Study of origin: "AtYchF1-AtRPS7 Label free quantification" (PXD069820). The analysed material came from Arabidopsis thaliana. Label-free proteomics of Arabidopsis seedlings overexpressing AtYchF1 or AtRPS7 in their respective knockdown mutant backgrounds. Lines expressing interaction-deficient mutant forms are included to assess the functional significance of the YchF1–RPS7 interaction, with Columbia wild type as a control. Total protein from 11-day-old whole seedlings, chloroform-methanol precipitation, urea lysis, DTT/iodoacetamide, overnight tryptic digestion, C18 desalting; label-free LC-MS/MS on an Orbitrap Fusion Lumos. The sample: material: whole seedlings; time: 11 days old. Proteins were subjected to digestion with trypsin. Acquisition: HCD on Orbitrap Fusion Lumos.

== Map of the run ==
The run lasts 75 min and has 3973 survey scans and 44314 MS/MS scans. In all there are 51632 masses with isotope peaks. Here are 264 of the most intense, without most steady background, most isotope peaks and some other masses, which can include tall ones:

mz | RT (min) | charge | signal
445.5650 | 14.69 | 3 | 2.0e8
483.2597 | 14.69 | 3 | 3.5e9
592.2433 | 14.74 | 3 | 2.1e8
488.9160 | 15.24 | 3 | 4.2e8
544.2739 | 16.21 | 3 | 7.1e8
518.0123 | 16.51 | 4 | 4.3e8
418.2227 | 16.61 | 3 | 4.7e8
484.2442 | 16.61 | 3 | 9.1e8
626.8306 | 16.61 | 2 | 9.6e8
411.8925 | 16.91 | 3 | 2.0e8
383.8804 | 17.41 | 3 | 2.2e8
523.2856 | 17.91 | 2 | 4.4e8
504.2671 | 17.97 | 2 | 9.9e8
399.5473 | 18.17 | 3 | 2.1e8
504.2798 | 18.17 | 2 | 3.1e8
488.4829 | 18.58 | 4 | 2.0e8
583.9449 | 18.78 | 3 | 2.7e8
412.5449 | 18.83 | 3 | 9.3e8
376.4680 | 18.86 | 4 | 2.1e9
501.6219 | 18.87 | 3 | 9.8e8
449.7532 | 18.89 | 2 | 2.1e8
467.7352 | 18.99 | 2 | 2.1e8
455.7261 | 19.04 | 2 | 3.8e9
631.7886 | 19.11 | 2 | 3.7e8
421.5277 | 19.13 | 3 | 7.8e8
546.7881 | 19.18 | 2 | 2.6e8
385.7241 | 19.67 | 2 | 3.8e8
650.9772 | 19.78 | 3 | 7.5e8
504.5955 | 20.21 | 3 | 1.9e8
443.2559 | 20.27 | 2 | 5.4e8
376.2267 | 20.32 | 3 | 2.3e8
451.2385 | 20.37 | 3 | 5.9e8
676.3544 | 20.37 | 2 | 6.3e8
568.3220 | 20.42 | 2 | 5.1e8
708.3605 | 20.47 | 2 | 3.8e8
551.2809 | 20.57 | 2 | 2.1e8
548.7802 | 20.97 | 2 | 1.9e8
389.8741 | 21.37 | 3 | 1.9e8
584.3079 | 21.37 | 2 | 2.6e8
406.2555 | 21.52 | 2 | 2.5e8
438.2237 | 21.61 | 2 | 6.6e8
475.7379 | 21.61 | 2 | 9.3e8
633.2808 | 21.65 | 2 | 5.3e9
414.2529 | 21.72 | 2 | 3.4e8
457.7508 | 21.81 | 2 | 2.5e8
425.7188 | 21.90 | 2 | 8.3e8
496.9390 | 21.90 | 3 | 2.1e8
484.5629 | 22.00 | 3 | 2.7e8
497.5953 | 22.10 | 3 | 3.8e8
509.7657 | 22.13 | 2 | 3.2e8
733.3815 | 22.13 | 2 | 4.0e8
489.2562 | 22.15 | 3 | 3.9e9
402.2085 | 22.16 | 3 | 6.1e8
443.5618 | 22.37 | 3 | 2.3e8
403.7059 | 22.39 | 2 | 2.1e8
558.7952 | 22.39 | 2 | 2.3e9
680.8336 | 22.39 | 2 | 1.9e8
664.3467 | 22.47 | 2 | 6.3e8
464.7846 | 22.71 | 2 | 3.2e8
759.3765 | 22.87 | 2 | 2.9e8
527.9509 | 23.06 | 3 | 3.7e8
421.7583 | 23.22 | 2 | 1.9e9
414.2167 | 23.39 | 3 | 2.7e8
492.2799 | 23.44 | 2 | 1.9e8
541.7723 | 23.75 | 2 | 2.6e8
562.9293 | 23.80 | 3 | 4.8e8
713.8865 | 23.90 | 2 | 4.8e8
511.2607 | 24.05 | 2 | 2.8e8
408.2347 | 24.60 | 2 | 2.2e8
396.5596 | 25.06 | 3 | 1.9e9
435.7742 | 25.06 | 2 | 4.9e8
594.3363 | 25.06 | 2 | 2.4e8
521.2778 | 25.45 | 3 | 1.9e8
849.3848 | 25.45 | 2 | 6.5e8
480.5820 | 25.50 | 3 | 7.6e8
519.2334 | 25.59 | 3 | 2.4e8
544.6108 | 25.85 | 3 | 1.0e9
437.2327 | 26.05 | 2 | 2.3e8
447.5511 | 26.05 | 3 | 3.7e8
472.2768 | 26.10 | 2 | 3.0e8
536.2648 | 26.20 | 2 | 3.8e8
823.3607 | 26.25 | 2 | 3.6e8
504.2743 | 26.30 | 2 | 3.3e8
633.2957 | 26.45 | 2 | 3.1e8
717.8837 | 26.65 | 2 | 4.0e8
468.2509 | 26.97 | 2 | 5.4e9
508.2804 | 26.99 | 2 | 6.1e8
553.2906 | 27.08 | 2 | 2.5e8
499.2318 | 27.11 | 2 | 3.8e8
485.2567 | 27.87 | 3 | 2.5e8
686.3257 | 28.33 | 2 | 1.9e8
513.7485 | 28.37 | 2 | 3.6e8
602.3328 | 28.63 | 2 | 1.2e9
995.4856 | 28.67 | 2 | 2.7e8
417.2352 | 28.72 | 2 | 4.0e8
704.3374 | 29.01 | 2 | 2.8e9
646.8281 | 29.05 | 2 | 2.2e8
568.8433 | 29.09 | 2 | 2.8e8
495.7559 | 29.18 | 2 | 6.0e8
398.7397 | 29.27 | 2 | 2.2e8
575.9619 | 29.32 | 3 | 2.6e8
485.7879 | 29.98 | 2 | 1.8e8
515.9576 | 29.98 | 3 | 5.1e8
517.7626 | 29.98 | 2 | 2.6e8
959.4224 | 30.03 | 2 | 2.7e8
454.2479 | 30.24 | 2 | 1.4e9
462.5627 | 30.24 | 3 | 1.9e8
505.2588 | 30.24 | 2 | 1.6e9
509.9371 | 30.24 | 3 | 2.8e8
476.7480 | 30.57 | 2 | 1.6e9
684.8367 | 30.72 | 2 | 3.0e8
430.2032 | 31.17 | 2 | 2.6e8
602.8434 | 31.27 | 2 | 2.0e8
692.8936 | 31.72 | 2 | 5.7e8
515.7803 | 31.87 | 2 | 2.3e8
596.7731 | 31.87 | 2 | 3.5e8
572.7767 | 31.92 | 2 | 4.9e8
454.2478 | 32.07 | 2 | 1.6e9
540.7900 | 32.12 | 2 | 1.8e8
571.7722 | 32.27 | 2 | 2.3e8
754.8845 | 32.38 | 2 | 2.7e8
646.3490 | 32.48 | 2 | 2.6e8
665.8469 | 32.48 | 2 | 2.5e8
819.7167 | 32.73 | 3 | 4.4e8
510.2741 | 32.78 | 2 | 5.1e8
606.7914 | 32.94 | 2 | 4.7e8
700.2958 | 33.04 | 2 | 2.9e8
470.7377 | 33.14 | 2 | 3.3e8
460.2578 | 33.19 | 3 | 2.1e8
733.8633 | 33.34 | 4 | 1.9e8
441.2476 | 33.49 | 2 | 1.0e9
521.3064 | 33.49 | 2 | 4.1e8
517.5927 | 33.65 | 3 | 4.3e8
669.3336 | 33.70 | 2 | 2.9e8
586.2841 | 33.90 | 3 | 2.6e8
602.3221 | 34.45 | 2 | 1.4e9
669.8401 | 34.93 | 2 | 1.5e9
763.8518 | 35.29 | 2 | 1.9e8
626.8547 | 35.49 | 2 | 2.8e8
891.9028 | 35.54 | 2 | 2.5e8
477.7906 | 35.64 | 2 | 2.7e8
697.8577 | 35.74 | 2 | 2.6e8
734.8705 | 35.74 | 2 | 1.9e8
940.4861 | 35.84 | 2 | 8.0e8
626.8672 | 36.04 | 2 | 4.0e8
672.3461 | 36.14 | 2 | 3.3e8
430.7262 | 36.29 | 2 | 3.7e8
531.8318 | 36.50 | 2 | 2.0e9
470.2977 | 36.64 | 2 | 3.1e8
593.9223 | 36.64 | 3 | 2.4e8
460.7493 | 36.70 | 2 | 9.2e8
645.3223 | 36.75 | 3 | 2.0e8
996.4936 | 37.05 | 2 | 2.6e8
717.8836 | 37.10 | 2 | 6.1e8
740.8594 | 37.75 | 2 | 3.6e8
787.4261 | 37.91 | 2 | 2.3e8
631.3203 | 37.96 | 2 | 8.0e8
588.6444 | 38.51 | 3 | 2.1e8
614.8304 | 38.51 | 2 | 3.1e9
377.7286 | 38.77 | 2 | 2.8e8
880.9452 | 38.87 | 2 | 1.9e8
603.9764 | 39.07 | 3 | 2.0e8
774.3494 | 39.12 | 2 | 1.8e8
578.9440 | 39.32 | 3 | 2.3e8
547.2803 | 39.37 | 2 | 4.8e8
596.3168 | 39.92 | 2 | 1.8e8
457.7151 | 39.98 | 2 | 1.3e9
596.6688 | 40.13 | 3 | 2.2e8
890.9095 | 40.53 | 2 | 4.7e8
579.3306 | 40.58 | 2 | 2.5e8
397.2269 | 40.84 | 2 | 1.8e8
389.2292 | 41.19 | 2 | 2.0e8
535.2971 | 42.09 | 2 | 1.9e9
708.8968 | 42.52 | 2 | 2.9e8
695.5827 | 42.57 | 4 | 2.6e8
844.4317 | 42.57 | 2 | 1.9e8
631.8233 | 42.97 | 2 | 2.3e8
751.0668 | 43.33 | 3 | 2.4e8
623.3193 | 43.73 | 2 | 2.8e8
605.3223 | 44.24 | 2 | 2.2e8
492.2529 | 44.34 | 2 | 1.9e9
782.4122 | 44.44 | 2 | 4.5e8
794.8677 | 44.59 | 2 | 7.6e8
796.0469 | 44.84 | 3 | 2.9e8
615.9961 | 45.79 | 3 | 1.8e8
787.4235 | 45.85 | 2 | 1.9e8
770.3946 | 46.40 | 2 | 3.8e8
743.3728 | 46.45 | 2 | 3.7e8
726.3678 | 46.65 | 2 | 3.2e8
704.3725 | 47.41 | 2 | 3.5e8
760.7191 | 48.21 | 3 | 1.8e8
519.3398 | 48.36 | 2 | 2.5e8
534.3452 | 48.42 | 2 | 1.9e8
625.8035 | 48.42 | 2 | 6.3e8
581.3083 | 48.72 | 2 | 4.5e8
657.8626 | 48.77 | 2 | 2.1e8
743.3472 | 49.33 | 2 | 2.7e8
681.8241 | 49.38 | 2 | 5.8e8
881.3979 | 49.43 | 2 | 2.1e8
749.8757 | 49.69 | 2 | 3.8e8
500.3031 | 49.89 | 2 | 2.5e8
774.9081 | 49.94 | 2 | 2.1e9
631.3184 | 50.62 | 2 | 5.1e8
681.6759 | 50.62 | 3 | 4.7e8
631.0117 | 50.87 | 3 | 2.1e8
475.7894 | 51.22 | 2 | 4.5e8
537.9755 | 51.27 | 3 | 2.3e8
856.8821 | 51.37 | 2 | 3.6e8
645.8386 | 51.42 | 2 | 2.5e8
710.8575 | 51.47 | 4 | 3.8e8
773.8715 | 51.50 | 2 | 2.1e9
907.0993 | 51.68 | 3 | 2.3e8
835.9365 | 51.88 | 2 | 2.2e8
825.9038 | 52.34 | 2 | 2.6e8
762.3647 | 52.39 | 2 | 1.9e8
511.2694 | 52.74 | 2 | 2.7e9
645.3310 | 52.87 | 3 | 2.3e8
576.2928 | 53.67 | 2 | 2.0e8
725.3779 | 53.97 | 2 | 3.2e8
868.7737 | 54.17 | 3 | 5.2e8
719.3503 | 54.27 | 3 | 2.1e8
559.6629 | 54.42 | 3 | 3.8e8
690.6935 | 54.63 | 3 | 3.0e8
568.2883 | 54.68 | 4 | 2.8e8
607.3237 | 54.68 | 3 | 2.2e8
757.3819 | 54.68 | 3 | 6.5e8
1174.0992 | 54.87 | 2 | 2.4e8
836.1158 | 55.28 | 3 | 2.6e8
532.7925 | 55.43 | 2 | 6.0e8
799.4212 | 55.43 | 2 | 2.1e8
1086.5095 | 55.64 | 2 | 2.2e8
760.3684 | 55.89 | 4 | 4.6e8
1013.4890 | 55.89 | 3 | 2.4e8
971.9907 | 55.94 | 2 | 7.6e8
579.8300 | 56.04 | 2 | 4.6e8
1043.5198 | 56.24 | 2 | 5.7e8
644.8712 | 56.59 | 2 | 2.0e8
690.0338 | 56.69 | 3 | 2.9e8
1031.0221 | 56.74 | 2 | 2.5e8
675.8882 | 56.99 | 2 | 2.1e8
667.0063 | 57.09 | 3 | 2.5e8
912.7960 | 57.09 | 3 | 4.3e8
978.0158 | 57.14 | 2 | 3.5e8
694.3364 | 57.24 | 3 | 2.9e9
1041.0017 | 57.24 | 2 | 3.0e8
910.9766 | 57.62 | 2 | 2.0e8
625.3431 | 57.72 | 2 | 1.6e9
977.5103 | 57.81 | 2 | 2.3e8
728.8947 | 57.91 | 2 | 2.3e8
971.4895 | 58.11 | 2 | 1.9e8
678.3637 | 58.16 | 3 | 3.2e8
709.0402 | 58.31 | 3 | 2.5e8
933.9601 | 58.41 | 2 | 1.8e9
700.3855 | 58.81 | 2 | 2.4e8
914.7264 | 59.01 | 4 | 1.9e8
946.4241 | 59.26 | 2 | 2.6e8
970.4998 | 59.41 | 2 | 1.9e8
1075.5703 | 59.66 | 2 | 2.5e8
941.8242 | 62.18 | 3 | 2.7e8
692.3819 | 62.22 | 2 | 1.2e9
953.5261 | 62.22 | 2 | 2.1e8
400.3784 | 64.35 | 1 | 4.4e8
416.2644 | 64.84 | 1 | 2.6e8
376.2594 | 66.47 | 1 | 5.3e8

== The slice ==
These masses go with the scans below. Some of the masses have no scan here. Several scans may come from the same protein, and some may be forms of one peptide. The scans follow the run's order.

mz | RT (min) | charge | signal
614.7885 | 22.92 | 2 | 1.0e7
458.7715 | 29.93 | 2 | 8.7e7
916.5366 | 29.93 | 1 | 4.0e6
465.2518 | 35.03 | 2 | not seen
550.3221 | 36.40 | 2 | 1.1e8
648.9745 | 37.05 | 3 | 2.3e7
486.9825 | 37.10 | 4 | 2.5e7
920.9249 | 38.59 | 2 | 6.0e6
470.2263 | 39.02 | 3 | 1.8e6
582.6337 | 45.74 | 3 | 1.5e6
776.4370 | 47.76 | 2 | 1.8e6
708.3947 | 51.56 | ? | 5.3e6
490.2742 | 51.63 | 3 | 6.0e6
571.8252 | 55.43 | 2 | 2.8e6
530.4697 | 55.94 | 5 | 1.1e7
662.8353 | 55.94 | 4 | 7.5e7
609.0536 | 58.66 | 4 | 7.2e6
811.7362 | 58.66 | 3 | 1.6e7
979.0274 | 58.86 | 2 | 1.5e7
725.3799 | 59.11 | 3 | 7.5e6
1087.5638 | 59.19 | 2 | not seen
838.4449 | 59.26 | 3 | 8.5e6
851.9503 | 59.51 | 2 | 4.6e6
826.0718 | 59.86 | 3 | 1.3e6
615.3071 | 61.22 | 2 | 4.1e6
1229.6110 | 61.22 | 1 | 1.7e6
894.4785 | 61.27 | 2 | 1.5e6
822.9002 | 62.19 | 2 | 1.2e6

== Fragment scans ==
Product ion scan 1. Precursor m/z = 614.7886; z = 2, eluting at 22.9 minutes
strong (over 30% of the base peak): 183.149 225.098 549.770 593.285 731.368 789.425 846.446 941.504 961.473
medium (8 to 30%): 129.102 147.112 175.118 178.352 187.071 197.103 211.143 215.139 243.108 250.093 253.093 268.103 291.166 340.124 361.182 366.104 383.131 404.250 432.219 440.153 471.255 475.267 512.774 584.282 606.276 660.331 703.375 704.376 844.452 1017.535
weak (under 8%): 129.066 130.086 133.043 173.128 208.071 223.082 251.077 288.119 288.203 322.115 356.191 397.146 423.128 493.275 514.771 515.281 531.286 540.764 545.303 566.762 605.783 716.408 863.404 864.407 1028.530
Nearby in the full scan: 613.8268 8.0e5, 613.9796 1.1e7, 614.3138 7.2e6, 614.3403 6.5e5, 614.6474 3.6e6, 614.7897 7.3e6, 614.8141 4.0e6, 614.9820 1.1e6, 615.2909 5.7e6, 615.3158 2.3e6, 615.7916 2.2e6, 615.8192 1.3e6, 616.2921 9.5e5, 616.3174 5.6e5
Match: [Carbamyl]-SHDGPFIAGER (fairly high)
From: Glutathione S-transferase DHAR1, mitochondrial (DHAR1, Q9FWR4)
Marked peaks: 129.066 (AG internal), 175.118 (y1), 187.071 (GE internal), 225.098 (HD-28 internal), 250.093 (b2-18), 253.093 (HD internal), 268.103 (b2), 361.182 (y3), 383.131 (b3), 432.219 (y4), 440.153 (b4), 540.764 (y10-18^2), 545.303 (y5), 549.770 (y10^2), 605.783 (precursor-18^2), 606.276 (precursor-17^2), 789.425 (y7), 846.446 (y8), 961.473 (y9)

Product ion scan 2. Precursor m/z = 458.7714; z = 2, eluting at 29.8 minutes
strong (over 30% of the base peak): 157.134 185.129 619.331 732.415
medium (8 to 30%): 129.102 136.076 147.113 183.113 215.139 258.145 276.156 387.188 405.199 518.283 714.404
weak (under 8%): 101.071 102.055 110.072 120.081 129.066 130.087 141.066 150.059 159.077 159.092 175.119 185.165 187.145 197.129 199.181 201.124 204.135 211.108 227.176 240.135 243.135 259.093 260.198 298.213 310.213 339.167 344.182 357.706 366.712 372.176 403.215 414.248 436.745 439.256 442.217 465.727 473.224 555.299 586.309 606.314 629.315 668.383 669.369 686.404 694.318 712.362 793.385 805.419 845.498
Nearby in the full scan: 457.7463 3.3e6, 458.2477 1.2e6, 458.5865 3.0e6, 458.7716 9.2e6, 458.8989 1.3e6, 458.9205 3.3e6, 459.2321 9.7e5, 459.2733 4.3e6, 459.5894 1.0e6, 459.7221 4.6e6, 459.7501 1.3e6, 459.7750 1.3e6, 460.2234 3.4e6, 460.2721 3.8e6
Match: ALLTLEEK (high)
From: Glutathione S-transferase DHAR1, mitochondrial (DHAR1, Q9FWR4)
Marked peaks: 102.055 (E immonium), 129.102 (y1-18), 130.087 (y1-17), 147.113 (y1), 157.134 (a2), 185.129 (b2), 187.145 (LT-28 internal), 197.129 (LT-18 internal), 199.181 (LL-28 internal), 215.139 (LT internal), 227.176 (LL internal), 243.135 (LE internal), 258.145 (y2-18), 259.093 (EE internal), 276.156 (y2), 298.213 (b3), 344.182 (TLE internal), 357.706 (y6-18^2), 366.712 (y6^2), 372.176 (LEE internal), 387.188 (y3-18), 405.199 (y3), 414.248 (y7-18^2), 473.224 (TLEE internal), 518.283 (y4), 619.331 (y5), 714.404 (y6-18), 732.415 (y6), 845.498 (y7)

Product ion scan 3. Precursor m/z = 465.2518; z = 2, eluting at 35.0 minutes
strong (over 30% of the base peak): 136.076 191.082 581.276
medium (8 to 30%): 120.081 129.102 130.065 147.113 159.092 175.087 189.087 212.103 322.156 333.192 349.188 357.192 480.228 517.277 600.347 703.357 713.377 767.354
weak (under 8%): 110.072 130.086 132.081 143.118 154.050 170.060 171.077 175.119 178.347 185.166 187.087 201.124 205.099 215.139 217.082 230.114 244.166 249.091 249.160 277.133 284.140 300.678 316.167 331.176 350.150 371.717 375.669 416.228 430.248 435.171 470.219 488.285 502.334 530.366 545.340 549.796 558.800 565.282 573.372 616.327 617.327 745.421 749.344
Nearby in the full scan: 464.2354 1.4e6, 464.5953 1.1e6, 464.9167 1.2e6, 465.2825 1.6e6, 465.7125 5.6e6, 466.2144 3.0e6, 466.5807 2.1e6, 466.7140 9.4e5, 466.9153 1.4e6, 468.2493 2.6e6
Match: ISEVEQPK (very low)
From: F-box/kelch-repeat protein At5g39560 (At5g39560, Q6NL02), if the peptide is right
Marked peaks: 129.102 (y1-18), 130.086 (y1-17), 147.113 (y1), 201.124 (b2), 244.166 (y2), 600.347 (y5)

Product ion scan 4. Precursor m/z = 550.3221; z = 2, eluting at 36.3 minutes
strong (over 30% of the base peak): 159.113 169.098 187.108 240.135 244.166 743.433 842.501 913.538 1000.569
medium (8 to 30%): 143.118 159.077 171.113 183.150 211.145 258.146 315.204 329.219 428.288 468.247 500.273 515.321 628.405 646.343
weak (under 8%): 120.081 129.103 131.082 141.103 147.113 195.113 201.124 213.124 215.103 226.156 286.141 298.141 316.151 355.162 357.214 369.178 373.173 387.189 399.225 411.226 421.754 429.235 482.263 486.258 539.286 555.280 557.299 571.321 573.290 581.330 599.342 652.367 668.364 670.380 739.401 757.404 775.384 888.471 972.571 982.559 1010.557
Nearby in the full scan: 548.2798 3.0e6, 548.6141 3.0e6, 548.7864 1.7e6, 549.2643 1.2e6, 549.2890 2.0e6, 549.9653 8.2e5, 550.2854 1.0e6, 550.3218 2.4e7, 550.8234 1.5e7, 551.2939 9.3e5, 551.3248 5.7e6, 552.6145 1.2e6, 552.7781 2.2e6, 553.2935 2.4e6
Match: VSAVDLSLAPK (high)
From: Glutathione S-transferase DHAR1, mitochondrial (DHAR1, Q9FWR4)
Marked peaks: 129.103 (y1-18), 131.082 (SA-28 internal), 143.118 (AV-28 internal), 147.113 (y1), 159.077 (SA internal), 159.113 (a2), 169.098 (b2-18), 171.113 (AV internal), 187.108 (b2), 201.124 (LS internal), 215.103 (VD internal), 226.156 (y2-18), 240.135 (b3-18), 244.166 (y2), 258.146 (b3), 286.141 (AVD internal), 298.141 (DLS-18 internal), 315.204 (y3), 316.151 (DLS internal), 329.219 (a4), 357.214 (b4), 373.173 (SAVD internal), 399.225 (AVDL internal), 421.754 (y8^2), 428.288 (y4), 429.235 (DLSL internal), 515.321 (y5), 628.405 (y6), 743.433 (y7), 842.501 (y8), 913.538 (y9), 982.559 (y10-18), 1000.569 (y10)

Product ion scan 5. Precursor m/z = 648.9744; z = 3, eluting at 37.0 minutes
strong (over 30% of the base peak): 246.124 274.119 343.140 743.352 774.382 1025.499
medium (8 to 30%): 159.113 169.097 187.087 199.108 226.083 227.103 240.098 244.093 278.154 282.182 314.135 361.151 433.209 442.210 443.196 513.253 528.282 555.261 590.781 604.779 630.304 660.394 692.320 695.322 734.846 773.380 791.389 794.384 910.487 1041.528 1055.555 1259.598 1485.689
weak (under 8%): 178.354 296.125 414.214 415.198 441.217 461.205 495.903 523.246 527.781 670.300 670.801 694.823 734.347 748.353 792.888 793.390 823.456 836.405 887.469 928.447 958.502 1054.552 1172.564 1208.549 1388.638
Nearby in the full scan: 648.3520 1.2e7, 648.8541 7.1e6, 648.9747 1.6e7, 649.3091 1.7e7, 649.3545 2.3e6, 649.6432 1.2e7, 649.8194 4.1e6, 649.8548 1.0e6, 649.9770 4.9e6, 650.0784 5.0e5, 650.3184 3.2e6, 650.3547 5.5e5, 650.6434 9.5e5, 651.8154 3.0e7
Match: SWSVPESFPHVHNYMK (high)
From: Glutathione S-transferase DHAR1, mitochondrial (DHAR1, Q9FWR4)
Marked peaks: 199.108 (PE-28 internal), 227.103 (PE internal), 246.124 (a2), 274.119 (b2), 278.154 (y2), 296.125 (PES-18 internal), 314.135 (PES internal), 343.140 (b3-18), 361.151 (b3), 441.217 (y3), 442.210 (b4-18), 461.205 (PESF internal), 513.253 (y8^2), 555.261 (y4), 630.304 (y10^2), 692.320 (y5), 694.823 (y11^2), 695.322 (y11^2 M+1), 734.347 (y12-18^2), 734.846 (y12-17^2), 743.352 (y12^2), 748.353 (PHVHNY internal), 791.389 (y6), 792.888 (y13^2), 793.390 (y13^2 M+1), 836.405 (y14^2), 928.447 (y7), 1025.499 (y8), 1172.564 (y9), 1259.598 (y10), 1388.638 (y11), 1485.689 (y12)

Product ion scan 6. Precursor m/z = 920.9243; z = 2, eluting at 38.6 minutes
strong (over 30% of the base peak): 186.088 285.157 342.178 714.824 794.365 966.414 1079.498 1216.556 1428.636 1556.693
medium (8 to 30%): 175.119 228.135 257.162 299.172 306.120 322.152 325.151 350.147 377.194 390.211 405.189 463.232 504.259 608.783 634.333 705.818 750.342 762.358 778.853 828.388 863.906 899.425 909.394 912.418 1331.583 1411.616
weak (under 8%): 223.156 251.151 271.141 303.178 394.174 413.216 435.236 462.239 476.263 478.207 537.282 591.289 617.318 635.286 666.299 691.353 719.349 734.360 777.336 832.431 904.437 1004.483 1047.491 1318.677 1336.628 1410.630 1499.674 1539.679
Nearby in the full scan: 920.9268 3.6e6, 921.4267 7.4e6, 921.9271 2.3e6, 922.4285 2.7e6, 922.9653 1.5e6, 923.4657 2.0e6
Match: [Carbamyl]-AAVGAPDHLGDC[Carbamidomethyl]PFSQR (fairly high)
From: Glutathione S-transferase DHAR1, mitochondrial (DHAR1, Q9FWR4)
Marked peaks: 175.119 (y1), 186.088 (b2), 223.156 (HL-28 internal), 228.135 (AVG internal), 251.151 (HL internal), 257.162 (a3), 285.157 (b3), 299.172 (AVGA internal), 303.178 (y2), 342.178 (b4), 350.147 (PDH internal), 390.211 (y3), 413.216 (b5), 463.232 (PDHL internal), 537.282 (y4), 608.783 (y10^2), 634.333 (y5), 635.286 (PDHLGD internal), 666.299 (y11^2), 705.818 (y12-18^2), 714.824 (y12^2), 734.360 (a8), 750.342 (y13^2), 762.358 (b8), 777.336 (y6-17), 778.853 (y14^2), 794.365 (y6), 828.388 (y15^2), 863.906 (y16^2), 909.394 (y7), 912.418 (precursor-17^2), 966.414 (y8), 1047.491 (b11), 1079.498 (y9), 1216.556 (y10), 1331.583 (y11), 1410.630 (y12-18), 1411.616 (y12-17), 1428.636 (y12), 1499.674 (y13), 1539.679 (y14-17), 1556.693 (y14)

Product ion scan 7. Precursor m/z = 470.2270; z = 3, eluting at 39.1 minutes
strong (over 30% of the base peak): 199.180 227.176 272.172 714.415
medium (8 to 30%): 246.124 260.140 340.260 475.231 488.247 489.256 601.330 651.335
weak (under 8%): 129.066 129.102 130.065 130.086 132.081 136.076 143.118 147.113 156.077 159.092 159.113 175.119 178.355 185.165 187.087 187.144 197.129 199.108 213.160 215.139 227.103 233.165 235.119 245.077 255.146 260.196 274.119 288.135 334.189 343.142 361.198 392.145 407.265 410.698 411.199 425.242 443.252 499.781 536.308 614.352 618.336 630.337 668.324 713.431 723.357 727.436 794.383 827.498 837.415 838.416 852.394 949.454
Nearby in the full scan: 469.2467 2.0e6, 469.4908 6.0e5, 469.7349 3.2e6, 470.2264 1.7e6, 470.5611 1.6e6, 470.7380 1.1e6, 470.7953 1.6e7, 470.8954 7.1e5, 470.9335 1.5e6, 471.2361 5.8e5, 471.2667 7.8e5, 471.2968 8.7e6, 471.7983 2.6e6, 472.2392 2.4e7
Relative to scan 5, the neutral mass is about 536.24 Da lighter. Shared peaks include that scan's b2. Moved by the same mass: that scan's y5 to 156.077 (y1 here), y6 to 255.146 (y2 here), y8 to 489.256 (y4 here), y10 to 723.357 (y6 here), y11 to 852.394 (y7 here).
Match: SWSVPESFPHVH (fairly high)
From: Glutathione S-transferase DHAR1, mitochondrial (DHAR1, Q9FWR4)
Marked peaks: 156.077 (y1), 159.092 (W immonium), 246.124 (a2), 255.146 (y2), 274.119 (b2), 343.142 (b3-18), 475.231 (y8^2), 489.256 (y4), 723.357 (y6), 852.394 (y7), 949.454 (y8)

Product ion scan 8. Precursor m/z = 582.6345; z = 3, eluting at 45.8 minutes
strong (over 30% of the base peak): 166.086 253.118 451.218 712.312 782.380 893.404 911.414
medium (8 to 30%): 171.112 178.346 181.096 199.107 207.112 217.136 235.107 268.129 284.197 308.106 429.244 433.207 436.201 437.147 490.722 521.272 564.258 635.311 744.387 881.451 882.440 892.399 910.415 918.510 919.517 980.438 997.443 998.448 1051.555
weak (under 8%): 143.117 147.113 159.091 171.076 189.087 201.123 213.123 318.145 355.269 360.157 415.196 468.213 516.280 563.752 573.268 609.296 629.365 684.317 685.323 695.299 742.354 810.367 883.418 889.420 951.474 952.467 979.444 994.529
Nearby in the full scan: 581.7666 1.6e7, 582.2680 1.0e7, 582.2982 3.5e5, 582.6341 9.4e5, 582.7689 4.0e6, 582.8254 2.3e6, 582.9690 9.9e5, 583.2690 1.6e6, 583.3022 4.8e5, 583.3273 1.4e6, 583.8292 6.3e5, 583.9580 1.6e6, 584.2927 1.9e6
Match: SDKPQWFLDISPQGK (high)
From: Glutathione S-transferase DHAR1, mitochondrial (DHAR1, Q9FWR4)
Marked peaks: 147.113 (y1), 159.091 (W immonium), 166.086 (b3^2), 429.244 (y4), 436.201 (b7-18^2), 516.280 (y5), 629.365 (y6), 742.354 (b6), 744.387 (y7), 889.420 (b7)

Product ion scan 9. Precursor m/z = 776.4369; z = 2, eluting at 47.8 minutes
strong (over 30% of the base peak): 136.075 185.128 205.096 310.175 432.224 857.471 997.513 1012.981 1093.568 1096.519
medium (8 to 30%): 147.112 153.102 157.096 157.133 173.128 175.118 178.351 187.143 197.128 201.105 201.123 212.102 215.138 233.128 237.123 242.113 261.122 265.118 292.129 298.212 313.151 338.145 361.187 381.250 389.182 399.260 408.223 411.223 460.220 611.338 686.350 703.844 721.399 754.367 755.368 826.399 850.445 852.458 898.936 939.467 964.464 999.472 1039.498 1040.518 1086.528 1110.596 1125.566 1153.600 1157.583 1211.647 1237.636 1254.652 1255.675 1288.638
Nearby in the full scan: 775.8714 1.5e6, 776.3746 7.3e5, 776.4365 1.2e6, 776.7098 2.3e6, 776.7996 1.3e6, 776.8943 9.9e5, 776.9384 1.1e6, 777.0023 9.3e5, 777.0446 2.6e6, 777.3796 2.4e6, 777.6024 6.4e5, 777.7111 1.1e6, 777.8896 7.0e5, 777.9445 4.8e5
Against scan 2, this peptide measures about 635.33 Da heavier. Recurring here: that scan's b2, b3 and y1. Moved by the same mass: scan 2's y3 to 1040.518 (y8 here), y4 to 1153.600 (y9 here), y5 to 1254.652 (y10 here).
Match: ALLTLEEK[Carbamyl]SLTYK (fairly high)
From: Glutathione S-transferase DHAR1, mitochondrial (DHAR1, Q9FWR4)
Marked peaks: 136.075 (Y immonium), 147.112 (y1), 157.133 (a2), 185.128 (b2), 298.212 (b3), 310.175 (y2), 381.250 (b4-18), 399.260 (b4), 411.223 (y3), 611.338 (y5), 1040.518 (y8), 1153.600 (y9), 1237.636 (y10-17), 1254.652 (y10)

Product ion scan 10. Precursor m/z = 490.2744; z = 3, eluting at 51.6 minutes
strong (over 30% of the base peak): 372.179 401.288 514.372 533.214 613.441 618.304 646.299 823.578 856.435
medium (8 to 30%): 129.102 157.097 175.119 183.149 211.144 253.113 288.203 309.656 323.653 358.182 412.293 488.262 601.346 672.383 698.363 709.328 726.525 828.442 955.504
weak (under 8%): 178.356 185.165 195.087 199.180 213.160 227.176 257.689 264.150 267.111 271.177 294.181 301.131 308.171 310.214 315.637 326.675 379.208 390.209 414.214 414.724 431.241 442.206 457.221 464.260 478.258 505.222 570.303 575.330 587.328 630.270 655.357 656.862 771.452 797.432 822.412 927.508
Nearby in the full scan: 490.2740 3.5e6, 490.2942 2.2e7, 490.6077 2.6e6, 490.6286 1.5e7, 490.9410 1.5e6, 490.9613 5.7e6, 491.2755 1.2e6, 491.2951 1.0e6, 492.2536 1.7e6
Match: [Carbamyl]-LYHLQVALGHFK (very low)
From: Glutathione S-transferase DHAR1, mitochondrial (DHAR1, Q9FWR4), if the peptide is right
Marked peaks: 129.102 (a1), 157.097 (b1), 294.181 (y2), 414.214 (y3-17), 431.241 (y3), 457.221 (b3), 488.262 (y4), 570.303 (b4), 575.330 (y10^2), 601.346 (y5), 655.357 (y6-17), 656.862 (y11^2), 672.383 (y6), 698.363 (b5), 771.452 (y7), 797.432 (b6)

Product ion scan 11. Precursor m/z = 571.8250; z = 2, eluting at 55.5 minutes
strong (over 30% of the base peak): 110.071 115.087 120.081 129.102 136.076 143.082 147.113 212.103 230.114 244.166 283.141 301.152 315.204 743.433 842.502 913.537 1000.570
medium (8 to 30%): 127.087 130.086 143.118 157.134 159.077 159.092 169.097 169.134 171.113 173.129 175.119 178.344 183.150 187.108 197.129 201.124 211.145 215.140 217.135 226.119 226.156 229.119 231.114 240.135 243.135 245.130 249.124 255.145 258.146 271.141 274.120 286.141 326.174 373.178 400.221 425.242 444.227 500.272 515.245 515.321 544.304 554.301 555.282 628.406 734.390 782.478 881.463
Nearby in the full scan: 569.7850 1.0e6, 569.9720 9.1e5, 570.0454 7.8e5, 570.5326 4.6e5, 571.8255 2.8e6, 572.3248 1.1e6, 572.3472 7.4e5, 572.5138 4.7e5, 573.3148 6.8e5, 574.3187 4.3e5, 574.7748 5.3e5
Relative to scan 4, the neutral mass is about 43.01 Da heavier. The peaks in common include that scan's y2, y3, y5, y6, y7, y8, y9 and y10. Moved by the same mass: that scan's b2 to 230.114, b3 to 301.152, b4 to 400.221.
Match: [Carbamyl]-VSAVDLSLAPK (fairly high)
From: Glutathione S-transferase DHAR1, mitochondrial (DHAR1, Q9FWR4)
Marked peaks: 115.087 (a1), 129.102 (y1-18), 130.086 (y1-17), 143.082 (b1), 143.118 (AV-28 internal), 147.113 (y1), 159.077 (SA internal), 169.097 (AP internal), 171.113 (AV internal), 173.129 (LS-28 internal), 201.124 (LS internal), 212.103 (b2-18), 226.156 (y2-18), 229.119 (DL internal), 230.114 (b2), 240.135 (SAV-18 internal), 244.166 (y2), 258.146 (SAV internal), 283.141 (b3-18), 286.141 (AVD internal), 301.152 (b3), 315.204 (y3), 400.221 (b4), 515.245 (b5), 515.321 (y5), 628.406 (y6), 743.433 (y7), 842.502 (y8), 913.537 (y9), 1000.570 (y10)

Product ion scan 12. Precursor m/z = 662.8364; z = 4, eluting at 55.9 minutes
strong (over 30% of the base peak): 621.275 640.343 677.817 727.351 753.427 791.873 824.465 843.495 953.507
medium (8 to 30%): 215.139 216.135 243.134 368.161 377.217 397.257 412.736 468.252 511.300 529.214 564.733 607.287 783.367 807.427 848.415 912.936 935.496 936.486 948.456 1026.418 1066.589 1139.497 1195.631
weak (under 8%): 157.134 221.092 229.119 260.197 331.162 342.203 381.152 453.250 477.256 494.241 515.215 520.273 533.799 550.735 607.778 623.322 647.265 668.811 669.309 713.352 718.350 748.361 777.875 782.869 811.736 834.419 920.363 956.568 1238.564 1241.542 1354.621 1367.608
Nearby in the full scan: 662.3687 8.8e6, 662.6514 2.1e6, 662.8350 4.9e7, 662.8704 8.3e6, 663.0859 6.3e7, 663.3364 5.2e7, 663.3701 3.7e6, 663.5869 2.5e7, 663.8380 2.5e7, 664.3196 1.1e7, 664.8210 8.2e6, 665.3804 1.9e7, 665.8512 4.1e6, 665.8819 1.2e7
Match: SKDSNDGSEHALLVELEALENHLK (high)
From: Glutathione S-transferase DHAR1, mitochondrial (DHAR1, Q9FWR4)
Marked peaks: 215.139 (EL-28 internal), 216.135 (b2), 229.119 (VE internal), 243.134 (EL internal), 260.197 (y2), 331.162 (b3), 342.203 (LVE internal), 377.217 (y6^2), 381.152 (ENH internal), 397.257 (y3), 412.736 (y7^2), 468.252 (y8-18^2), 477.256 (y8^2), 494.241 (LENH internal), 511.300 (y4), 515.215 (b5-17), 529.214 (b10^2), 533.799 (y9^2), 564.733 (b11^2), 621.275 (b12^2), 623.322 (y5-17), 640.343 (y5), 647.265 (b6), 668.811 (b13-18^2), 669.309 (b13-17^2), 677.817 (b13^2), 713.352 (b20^3), 718.350 (b14-18^2), 727.351 (b14^2), 753.427 (y6), 782.869 (b15-18^2), 783.367 (b15-17^2), 791.873 (b15^2), 811.736 (y22^3), 824.465 (y7), 848.415 (b16^2), 912.936 (b17^2), 920.363 (b9), 935.496 (y8-18), 936.486 (y8-17), 948.456 (b18^2), 953.507 (y8), 1066.589 (y9), 1195.631 (y10), 1241.542 (b12), 1354.621 (b13)

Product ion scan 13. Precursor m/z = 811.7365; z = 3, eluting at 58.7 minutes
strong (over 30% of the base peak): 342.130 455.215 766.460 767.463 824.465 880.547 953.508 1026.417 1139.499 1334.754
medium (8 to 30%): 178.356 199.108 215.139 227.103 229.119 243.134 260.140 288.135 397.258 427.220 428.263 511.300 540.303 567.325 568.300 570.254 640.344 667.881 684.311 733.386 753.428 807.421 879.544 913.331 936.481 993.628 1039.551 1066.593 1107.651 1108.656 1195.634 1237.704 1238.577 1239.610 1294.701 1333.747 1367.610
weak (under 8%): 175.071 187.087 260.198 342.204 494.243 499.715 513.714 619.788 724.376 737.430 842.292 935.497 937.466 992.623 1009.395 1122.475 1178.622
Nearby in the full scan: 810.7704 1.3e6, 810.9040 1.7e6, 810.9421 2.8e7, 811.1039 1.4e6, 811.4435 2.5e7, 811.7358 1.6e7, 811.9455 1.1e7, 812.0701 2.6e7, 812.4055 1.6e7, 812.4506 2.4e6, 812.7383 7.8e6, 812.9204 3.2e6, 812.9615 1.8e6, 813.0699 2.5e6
Compared with scan 12, this peptide measures about 215.13 Da lighter. Recurring here: that scan's y3, y4, y5, y6, y7, y8, y9 and y10. Shifted by that mass, divided by the ion's charge: scan 12's b12 to 1026.417 (b10 here), b12^2 to 513.714 (b10^2 here), b13 to 1139.499 (b11 here), b13^2 to 570.254 (b11^2 here), b14^2 to 619.788 (b12^2 here).
Match: DSNDGSEHALLVELEALENHLK (high)
From: Glutathione S-transferase DHAR1, mitochondrial (DHAR1, Q9FWR4)
Marked peaks: 175.071 (a2), 260.198 (y2), 342.204 (LVE internal), 397.258 (y3), 511.300 (y4), 513.714 (b10^2), 570.254 (b11^2), 619.788 (b12^2), 640.344 (y5), 684.311 (b13^2), 753.428 (y6), 824.465 (y7), 842.292 (b8), 913.331 (b9), 935.497 (y8-18), 936.481 (y8-17), 953.508 (y8), 1009.395 (b10-17), 1026.417 (b10), 1066.593 (y9), 1122.475 (b11-17), 1139.499 (b11), 1195.634 (y10), 1238.577 (b12), 1294.701 (y11), 1367.610 (b13)
Another precursor seems to contribute: TWPEDILPLQPVGR, charge 2, m/z 810.94; its peaks: 288.135 (b2), 428.263 (y4), 766.460 (y7), 879.544 (y8), 992.623 (y9), 1107.651 (y10), 1333.747 (y12)

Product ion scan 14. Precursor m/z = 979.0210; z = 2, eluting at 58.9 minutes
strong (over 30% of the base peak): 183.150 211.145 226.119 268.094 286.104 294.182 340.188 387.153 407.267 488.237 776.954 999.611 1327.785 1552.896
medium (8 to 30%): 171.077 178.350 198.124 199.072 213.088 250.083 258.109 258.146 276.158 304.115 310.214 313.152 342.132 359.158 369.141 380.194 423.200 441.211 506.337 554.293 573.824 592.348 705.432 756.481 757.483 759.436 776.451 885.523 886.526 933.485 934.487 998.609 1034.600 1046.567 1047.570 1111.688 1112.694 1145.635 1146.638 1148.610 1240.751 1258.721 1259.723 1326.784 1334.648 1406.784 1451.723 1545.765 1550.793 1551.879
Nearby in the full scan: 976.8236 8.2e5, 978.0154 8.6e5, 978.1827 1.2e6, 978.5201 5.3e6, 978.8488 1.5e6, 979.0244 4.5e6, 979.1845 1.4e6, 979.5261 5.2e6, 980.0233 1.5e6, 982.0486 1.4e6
Match: VPLVTLGYENSYDIFVK (low)
From: Small ribosomal subunit protein uS9c (RPS9, Q9XJ27), if the peptide is right
Marked peaks: 310.214 (b3), 506.337 (y4), 1334.648 (y11), 1451.723 (b13)

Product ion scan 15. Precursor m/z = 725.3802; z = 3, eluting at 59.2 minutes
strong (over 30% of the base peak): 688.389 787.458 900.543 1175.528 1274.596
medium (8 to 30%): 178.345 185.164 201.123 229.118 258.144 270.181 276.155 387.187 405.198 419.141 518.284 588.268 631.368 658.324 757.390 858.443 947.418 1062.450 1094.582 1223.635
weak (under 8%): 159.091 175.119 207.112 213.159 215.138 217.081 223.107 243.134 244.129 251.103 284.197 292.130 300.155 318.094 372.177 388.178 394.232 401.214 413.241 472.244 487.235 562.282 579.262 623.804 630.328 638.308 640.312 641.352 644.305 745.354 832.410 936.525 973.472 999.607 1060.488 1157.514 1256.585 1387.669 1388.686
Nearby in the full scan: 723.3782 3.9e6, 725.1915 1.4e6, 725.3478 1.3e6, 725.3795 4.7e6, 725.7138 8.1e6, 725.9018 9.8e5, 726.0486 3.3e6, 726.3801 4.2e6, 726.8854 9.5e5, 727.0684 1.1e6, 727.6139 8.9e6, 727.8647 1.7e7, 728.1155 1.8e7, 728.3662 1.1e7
Match: IDDKWVTDSDVIVGILEEK (high)
From: Glutathione S-transferase DHAR1, mitochondrial (DHAR1, Q9FWR4)
Marked peaks: 159.091 (W immonium), 185.164 (VI-28 internal), 201.123 (a2), 213.159 (VI internal), 215.138 (LE-28 internal), 217.081 (TD internal), 229.118 (b2), 243.134 (LE internal), 244.129 (DK internal), 258.144 (y2-18), 270.181 (IVG internal), 276.155 (y2), 284.197 (GIL internal), 318.094 (DSD internal), 372.177 (LEE internal), 387.187 (y3-18), 388.178 (y3-17), 394.232 (y7^2), 405.198 (y3), 413.241 (GILE internal), 419.141 (TDSD internal), 472.244 (b4), 487.235 (b8^2), 518.284 (y4), 579.262 (b10-18^2), 588.268 (b10^2), 630.328 (a5), 631.368 (y5), 640.312 (b5-18), 658.324 (b5), 688.389 (y6), 757.390 (b6), 787.458 (y7), 858.443 (b7), 900.543 (y8), 973.472 (b8), 999.607 (y9), 1060.488 (b9), 1157.514 (b10-18), 1175.528 (b10), 1256.585 (b11-18), 1274.596 (b11), 1387.669 (b12)

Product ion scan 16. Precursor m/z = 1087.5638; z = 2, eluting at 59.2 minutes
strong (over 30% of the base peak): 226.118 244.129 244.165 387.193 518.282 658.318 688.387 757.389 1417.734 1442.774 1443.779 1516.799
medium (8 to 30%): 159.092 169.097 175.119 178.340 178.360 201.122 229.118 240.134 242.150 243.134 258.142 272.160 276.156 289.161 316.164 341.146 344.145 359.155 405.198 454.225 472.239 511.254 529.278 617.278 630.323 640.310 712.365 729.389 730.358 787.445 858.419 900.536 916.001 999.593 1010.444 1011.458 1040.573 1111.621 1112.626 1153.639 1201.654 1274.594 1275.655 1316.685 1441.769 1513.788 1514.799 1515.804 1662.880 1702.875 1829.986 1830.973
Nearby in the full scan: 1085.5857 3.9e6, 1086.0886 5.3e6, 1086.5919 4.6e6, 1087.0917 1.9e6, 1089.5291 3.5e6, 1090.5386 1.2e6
Same neutral mass as scan 15, in a different charge state and at about the same time. Recurring here: scan 15's b11, y2, y3, y4, y6, y7, y8 and y9.
Match: IDDKWVTDSDVIVGILEEK (high)
From: Glutathione S-transferase DHAR1, mitochondrial (DHAR1, Q9FWR4)
Marked peaks: 159.092 (W immonium), 201.122 (a2), 229.118 (b2), 243.134 (LE internal), 244.129 (DK internal), 258.142 (y2-18), 276.156 (y2), 344.145 (b3), 359.155 (DDK internal), 387.193 (y3-18), 405.198 (y3), 454.225 (b4-18), 472.239 (b4), 518.282 (y4), 529.278 (DKWV internal), 630.323 (a5), 640.310 (b5-18), 658.318 (b5), 688.387 (y6), 729.389 (a6), 757.389 (b6), 787.445 (y7), 858.419 (b7), 900.536 (y8), 916.001 (y16^2), 999.593 (y9), 1201.654 (y11), 1274.594 (b11), 1316.685 (y12), 1417.734 (y13), 1516.799 (y14), 1702.875 (y15), 1830.973 (y16)

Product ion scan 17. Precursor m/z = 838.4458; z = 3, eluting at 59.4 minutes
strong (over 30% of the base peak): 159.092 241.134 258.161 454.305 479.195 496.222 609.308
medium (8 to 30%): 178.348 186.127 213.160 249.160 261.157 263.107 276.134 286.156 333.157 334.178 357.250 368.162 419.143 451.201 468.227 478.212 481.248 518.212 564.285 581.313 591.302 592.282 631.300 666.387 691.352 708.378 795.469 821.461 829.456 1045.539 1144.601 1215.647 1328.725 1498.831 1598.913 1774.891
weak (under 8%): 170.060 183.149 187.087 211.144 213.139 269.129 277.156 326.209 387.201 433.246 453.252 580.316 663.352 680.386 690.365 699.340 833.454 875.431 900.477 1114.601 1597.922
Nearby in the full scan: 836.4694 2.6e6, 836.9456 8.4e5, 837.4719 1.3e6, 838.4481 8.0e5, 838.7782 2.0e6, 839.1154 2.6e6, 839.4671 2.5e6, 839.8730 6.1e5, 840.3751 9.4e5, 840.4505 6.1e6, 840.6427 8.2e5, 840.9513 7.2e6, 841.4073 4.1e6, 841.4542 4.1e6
Match: WVTDSDVIVGILEEKYPDPPLK (fairly high)
From: Glutathione S-transferase DHAR1, mitochondrial (DHAR1, Q9FWR4)
Marked peaks: 159.092 (W immonium), 258.161 (a2), 286.156 (b2), 357.250 (y3), 387.201 (b3), 419.143 (TDSD internal), 454.305 (y4), 666.387 (y6), 829.456 (y7), 1114.601 (y20^2), 1215.647 (y10), 1328.725 (y11), 1498.831 (y13), 1597.922 (y14), 1598.913 (y14 M+1)

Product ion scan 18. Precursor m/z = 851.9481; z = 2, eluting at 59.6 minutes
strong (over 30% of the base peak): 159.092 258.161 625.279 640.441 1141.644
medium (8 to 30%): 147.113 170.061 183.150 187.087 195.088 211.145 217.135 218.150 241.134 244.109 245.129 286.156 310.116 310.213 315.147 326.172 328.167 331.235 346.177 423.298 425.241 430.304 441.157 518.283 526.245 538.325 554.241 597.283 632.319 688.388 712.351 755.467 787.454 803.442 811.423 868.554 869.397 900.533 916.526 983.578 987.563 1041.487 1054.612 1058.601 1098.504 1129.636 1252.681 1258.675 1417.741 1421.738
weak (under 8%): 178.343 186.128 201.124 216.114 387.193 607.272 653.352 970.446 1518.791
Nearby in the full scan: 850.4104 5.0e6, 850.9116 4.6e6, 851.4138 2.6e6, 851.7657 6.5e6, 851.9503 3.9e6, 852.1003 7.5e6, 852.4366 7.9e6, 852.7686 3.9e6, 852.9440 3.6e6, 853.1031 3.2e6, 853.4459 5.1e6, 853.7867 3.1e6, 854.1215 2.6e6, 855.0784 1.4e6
Relative to scan 16, this peptide measures about 471.23 Da lighter. Shared peaks include scan 16's y4, y6, y7, y8 and y13. Moved by the same mass: that scan's b6 to 286.156 (b2 here).
Match: WVTDSDVIVGILEEK (fairly high)
From: Glutathione S-transferase DHAR1, mitochondrial (DHAR1, Q9FWR4)
Marked peaks: 147.113 (y1), 159.092 (W immonium), 258.161 (a2), 286.156 (b2), 518.283 (y4), 688.388 (y6), 787.454 (y7), 900.533 (y8), 1417.741 (y13)
Another precursor seems to contribute: GHDMLAPFTAGWQSADLDPLVIAK, charge 3, m/z 851.77; its peaks: 195.088 (b2), 218.150 (y2), 310.116 (b3), 331.235 (y3), 430.304 (y4), 441.157 (b4), 554.241 (b5), 625.279 (b6), 640.441 (y6), 755.467 (y7), 868.554 (y8), 869.397 (b8), 970.446 (b9), 983.578 (y9), 1041.487 (b10), 1054.612 (y10), 1098.504 (b11), 1141.644 (y11)

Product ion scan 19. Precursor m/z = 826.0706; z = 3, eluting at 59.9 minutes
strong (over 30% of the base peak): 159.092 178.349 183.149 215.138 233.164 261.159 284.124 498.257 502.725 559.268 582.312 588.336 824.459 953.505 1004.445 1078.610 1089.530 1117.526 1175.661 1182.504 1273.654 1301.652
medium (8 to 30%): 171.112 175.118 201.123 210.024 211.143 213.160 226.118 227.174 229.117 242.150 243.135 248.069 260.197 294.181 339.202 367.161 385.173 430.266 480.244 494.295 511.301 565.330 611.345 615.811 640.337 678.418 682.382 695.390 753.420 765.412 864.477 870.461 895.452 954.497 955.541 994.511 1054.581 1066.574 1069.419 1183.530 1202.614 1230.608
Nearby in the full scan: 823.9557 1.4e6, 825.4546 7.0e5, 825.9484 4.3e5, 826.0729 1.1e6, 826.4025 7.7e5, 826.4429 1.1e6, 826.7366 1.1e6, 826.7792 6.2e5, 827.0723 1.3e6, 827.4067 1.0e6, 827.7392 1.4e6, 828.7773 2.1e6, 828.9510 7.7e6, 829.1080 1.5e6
Match: no peptide assigned

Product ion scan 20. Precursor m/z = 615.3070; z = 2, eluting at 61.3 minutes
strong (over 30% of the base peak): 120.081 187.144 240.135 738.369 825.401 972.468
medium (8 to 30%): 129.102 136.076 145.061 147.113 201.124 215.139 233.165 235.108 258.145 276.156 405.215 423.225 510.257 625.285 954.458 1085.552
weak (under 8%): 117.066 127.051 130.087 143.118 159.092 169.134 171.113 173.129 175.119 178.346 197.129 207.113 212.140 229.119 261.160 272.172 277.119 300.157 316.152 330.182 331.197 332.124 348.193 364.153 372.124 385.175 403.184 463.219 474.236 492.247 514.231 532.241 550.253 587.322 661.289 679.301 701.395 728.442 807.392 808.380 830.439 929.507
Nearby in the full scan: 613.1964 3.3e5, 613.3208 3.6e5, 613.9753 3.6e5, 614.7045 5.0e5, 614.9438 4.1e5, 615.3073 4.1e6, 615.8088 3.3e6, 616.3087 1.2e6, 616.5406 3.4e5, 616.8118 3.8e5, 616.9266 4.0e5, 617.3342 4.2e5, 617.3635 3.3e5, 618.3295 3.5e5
Match: [Carbamyl]-TLFSLDSFEK (fairly high)
From: Glutathione S-transferase DHAR1, mitochondrial (DHAR1, Q9FWR4)
Marked peaks: 117.066 (a1), 120.081 (F immonium), 129.102 (y1-18), 130.087 (y1-17), 145.061 (b1), 147.113 (y1), 173.129 (SL-28 internal), 201.124 (SL internal), 207.113 (FS-28 internal), 229.119 (LD internal), 233.165 (LF-28 internal), 235.108 (FS internal), 240.135 (b2-18), 258.145 (b2), 261.160 (LF internal), 276.156 (y2), 277.119 (FE internal), 316.152 (SLD internal), 330.182 (LFS-18 internal), 348.193 (LFS internal), 364.153 (SFE internal), 403.184 (SLDS internal), 405.215 (b3), 423.225 (y3), 463.219 (FSLD internal), 474.236 (b4-18), 492.247 (b4), 510.257 (y4), 587.322 (b5-18), 625.285 (y5), 738.369 (y6), 807.392 (b7), 808.380 (y7-17), 825.401 (y7), 954.458 (b8), 972.468 (y8), 1085.552 (y9)

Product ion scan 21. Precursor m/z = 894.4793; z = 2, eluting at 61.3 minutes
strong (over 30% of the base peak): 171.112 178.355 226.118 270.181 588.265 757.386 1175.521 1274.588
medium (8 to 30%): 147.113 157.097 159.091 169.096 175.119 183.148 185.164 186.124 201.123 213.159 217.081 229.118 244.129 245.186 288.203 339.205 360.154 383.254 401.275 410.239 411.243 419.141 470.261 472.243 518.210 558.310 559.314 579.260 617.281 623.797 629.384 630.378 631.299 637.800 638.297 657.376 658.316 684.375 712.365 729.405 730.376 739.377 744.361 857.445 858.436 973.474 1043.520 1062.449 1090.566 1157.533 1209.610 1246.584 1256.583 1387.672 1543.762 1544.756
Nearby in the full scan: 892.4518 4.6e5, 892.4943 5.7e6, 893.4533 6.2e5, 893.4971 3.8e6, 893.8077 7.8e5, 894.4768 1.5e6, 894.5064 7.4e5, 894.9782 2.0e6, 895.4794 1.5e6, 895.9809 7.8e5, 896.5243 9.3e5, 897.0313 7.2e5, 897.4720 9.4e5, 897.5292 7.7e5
Compared with scan 16, this peptide measures about 386.17 Da lighter. Shared peaks include scan 16's b2, b4, b5, b6, b7 and b11. Shifted by that mass: that scan's y7 to 401.275 (y4 here).
Match: IDDKWVTDSDVIVGIL (high)
From: Glutathione S-transferase DHAR1, mitochondrial (DHAR1, Q9FWR4)
Marked peaks: 157.097 (VG internal), 159.091 (W immonium), 171.112 (GI internal), 185.164 (VI-28 internal), 201.123 (a2), 213.159 (VI internal), 217.081 (TD internal), 229.118 (b2), 244.129 (DK internal), 245.186 (y2), 270.181 (IVG internal), 401.275 (y4), 419.141 (TDSD internal), 472.243 (b4), 579.260 (b10-18^2), 588.265 (b10^2), 637.800 (b11^2), 638.297 (b11^2 M+1), 658.316 (b5), 739.377 (b6-18), 757.386 (b6), 858.436 (b7), 1175.521 (b10), 1256.583 (b11-18), 1274.588 (b11), 1387.672 (b12), 1543.762 (b14), 1544.756 (b14 M+1)

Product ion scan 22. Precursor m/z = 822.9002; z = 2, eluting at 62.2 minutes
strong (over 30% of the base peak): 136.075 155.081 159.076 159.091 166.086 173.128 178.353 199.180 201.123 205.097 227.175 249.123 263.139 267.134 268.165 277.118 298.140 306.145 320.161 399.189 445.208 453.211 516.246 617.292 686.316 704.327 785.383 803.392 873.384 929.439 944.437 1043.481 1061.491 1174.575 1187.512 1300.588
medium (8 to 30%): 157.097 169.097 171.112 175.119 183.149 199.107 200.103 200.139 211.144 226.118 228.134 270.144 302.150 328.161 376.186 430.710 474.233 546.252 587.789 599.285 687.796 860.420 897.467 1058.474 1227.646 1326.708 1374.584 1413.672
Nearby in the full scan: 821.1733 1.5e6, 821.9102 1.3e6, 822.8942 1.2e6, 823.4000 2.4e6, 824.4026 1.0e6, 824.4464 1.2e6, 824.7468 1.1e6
Match: TPAEFASVGSNIFGTF (high)
From: Glutathione S-transferase DHAR1, mitochondrial (DHAR1, Q9FWR4)
Marked peaks: 166.086 (y1), 171.112 (a2), 199.107 (b2), 249.123 (y2-18), 267.134 (y2), 270.144 (b3), 298.140 (PAE internal), 306.145 (y3-18), 399.189 (b4), 445.208 (PAEF internal), 453.211 (y4-18), 516.246 (PAEFA internal), 546.252 (b5), 599.285 (b6-18), 617.292 (b6), 686.316 (b7-18), 704.327 (b7), 785.383 (y7), 803.392 (b8), 860.420 (b9), 929.439 (b10-18), 1043.481 (b11-18), 1061.491 (b11), 1174.575 (b12)

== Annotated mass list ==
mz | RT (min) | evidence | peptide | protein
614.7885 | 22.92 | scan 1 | [Carbamyl]-SHDGPFIAGER | DHAR1
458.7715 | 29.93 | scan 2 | ALLTLEEK | DHAR1
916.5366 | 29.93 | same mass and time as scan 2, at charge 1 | ALLTLEEK | DHAR1
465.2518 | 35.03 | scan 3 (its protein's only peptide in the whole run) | ISEVEQPK (only a guess) | At5g39560, if the peptide is right (rests on one peptide)
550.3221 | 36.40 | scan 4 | VSAVDLSLAPK | DHAR1
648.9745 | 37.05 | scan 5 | SWSVPESFPHVHNYMK | DHAR1
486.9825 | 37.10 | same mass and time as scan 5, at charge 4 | SWSVPESFPHVHNYMK | DHAR1
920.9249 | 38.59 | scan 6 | [Carbamyl]-AAVGAPDHLGDC[Carbamidomethyl]PFSQR | DHAR1
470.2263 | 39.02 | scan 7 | SWSVPESFPHVH | DHAR1
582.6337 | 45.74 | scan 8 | SDKPQWFLDISPQGK | DHAR1
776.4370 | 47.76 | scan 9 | ALLTLEEK[Carbamyl]SLTYK | DHAR1
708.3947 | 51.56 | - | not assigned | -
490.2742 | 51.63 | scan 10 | [Carbamyl]-LYHLQVALGHFK (only a guess) | DHAR1, if the peptide is right
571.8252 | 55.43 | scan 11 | [Carbamyl]-VSAVDLSLAPK | DHAR1
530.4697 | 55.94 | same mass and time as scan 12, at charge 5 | SKDSNDGSEHALLVELEALENHLK | DHAR1
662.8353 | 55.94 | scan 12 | SKDSNDGSEHALLVELEALENHLK | DHAR1
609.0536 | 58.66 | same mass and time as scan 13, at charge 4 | DSNDGSEHALLVELEALENHLK | DHAR1
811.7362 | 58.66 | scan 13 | DSNDGSEHALLVELEALENHLK | DHAR1
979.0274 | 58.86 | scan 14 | VPLVTLGYENSYDIFVK (uncertain) | RPS9, if the peptide is right
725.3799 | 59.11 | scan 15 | IDDKWVTDSDVIVGILEEK | DHAR1
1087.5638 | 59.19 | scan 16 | IDDKWVTDSDVIVGILEEK | DHAR1
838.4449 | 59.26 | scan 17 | WVTDSDVIVGILEEKYPDPPLK | DHAR1
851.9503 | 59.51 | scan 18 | WVTDSDVIVGILEEK | DHAR1
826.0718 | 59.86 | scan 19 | not assigned | -
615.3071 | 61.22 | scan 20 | [Carbamyl]-TLFSLDSFEK | DHAR1
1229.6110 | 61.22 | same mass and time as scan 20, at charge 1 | [Carbamyl]-TLFSLDSFEK | DHAR1
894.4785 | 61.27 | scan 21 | IDDKWVTDSDVIVGIL | DHAR1
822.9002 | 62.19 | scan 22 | TPAEFASVGSNIFGTF | DHAR1

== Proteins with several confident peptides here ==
- Scans 1, 2, 4, 5, 6, 7, 8, 9, 11, 12, 13, 15, 16, 17, 18, 20, 21 and 22: 16 peptides of Glutathione S-transferase DHAR1, mitochondrial (DHAR1, Q9FWR4). These scans cover residues 9-38, 45-59, 65-106, 112-157 and 170-195 of its 213 residues. Scan 10 may belong here too.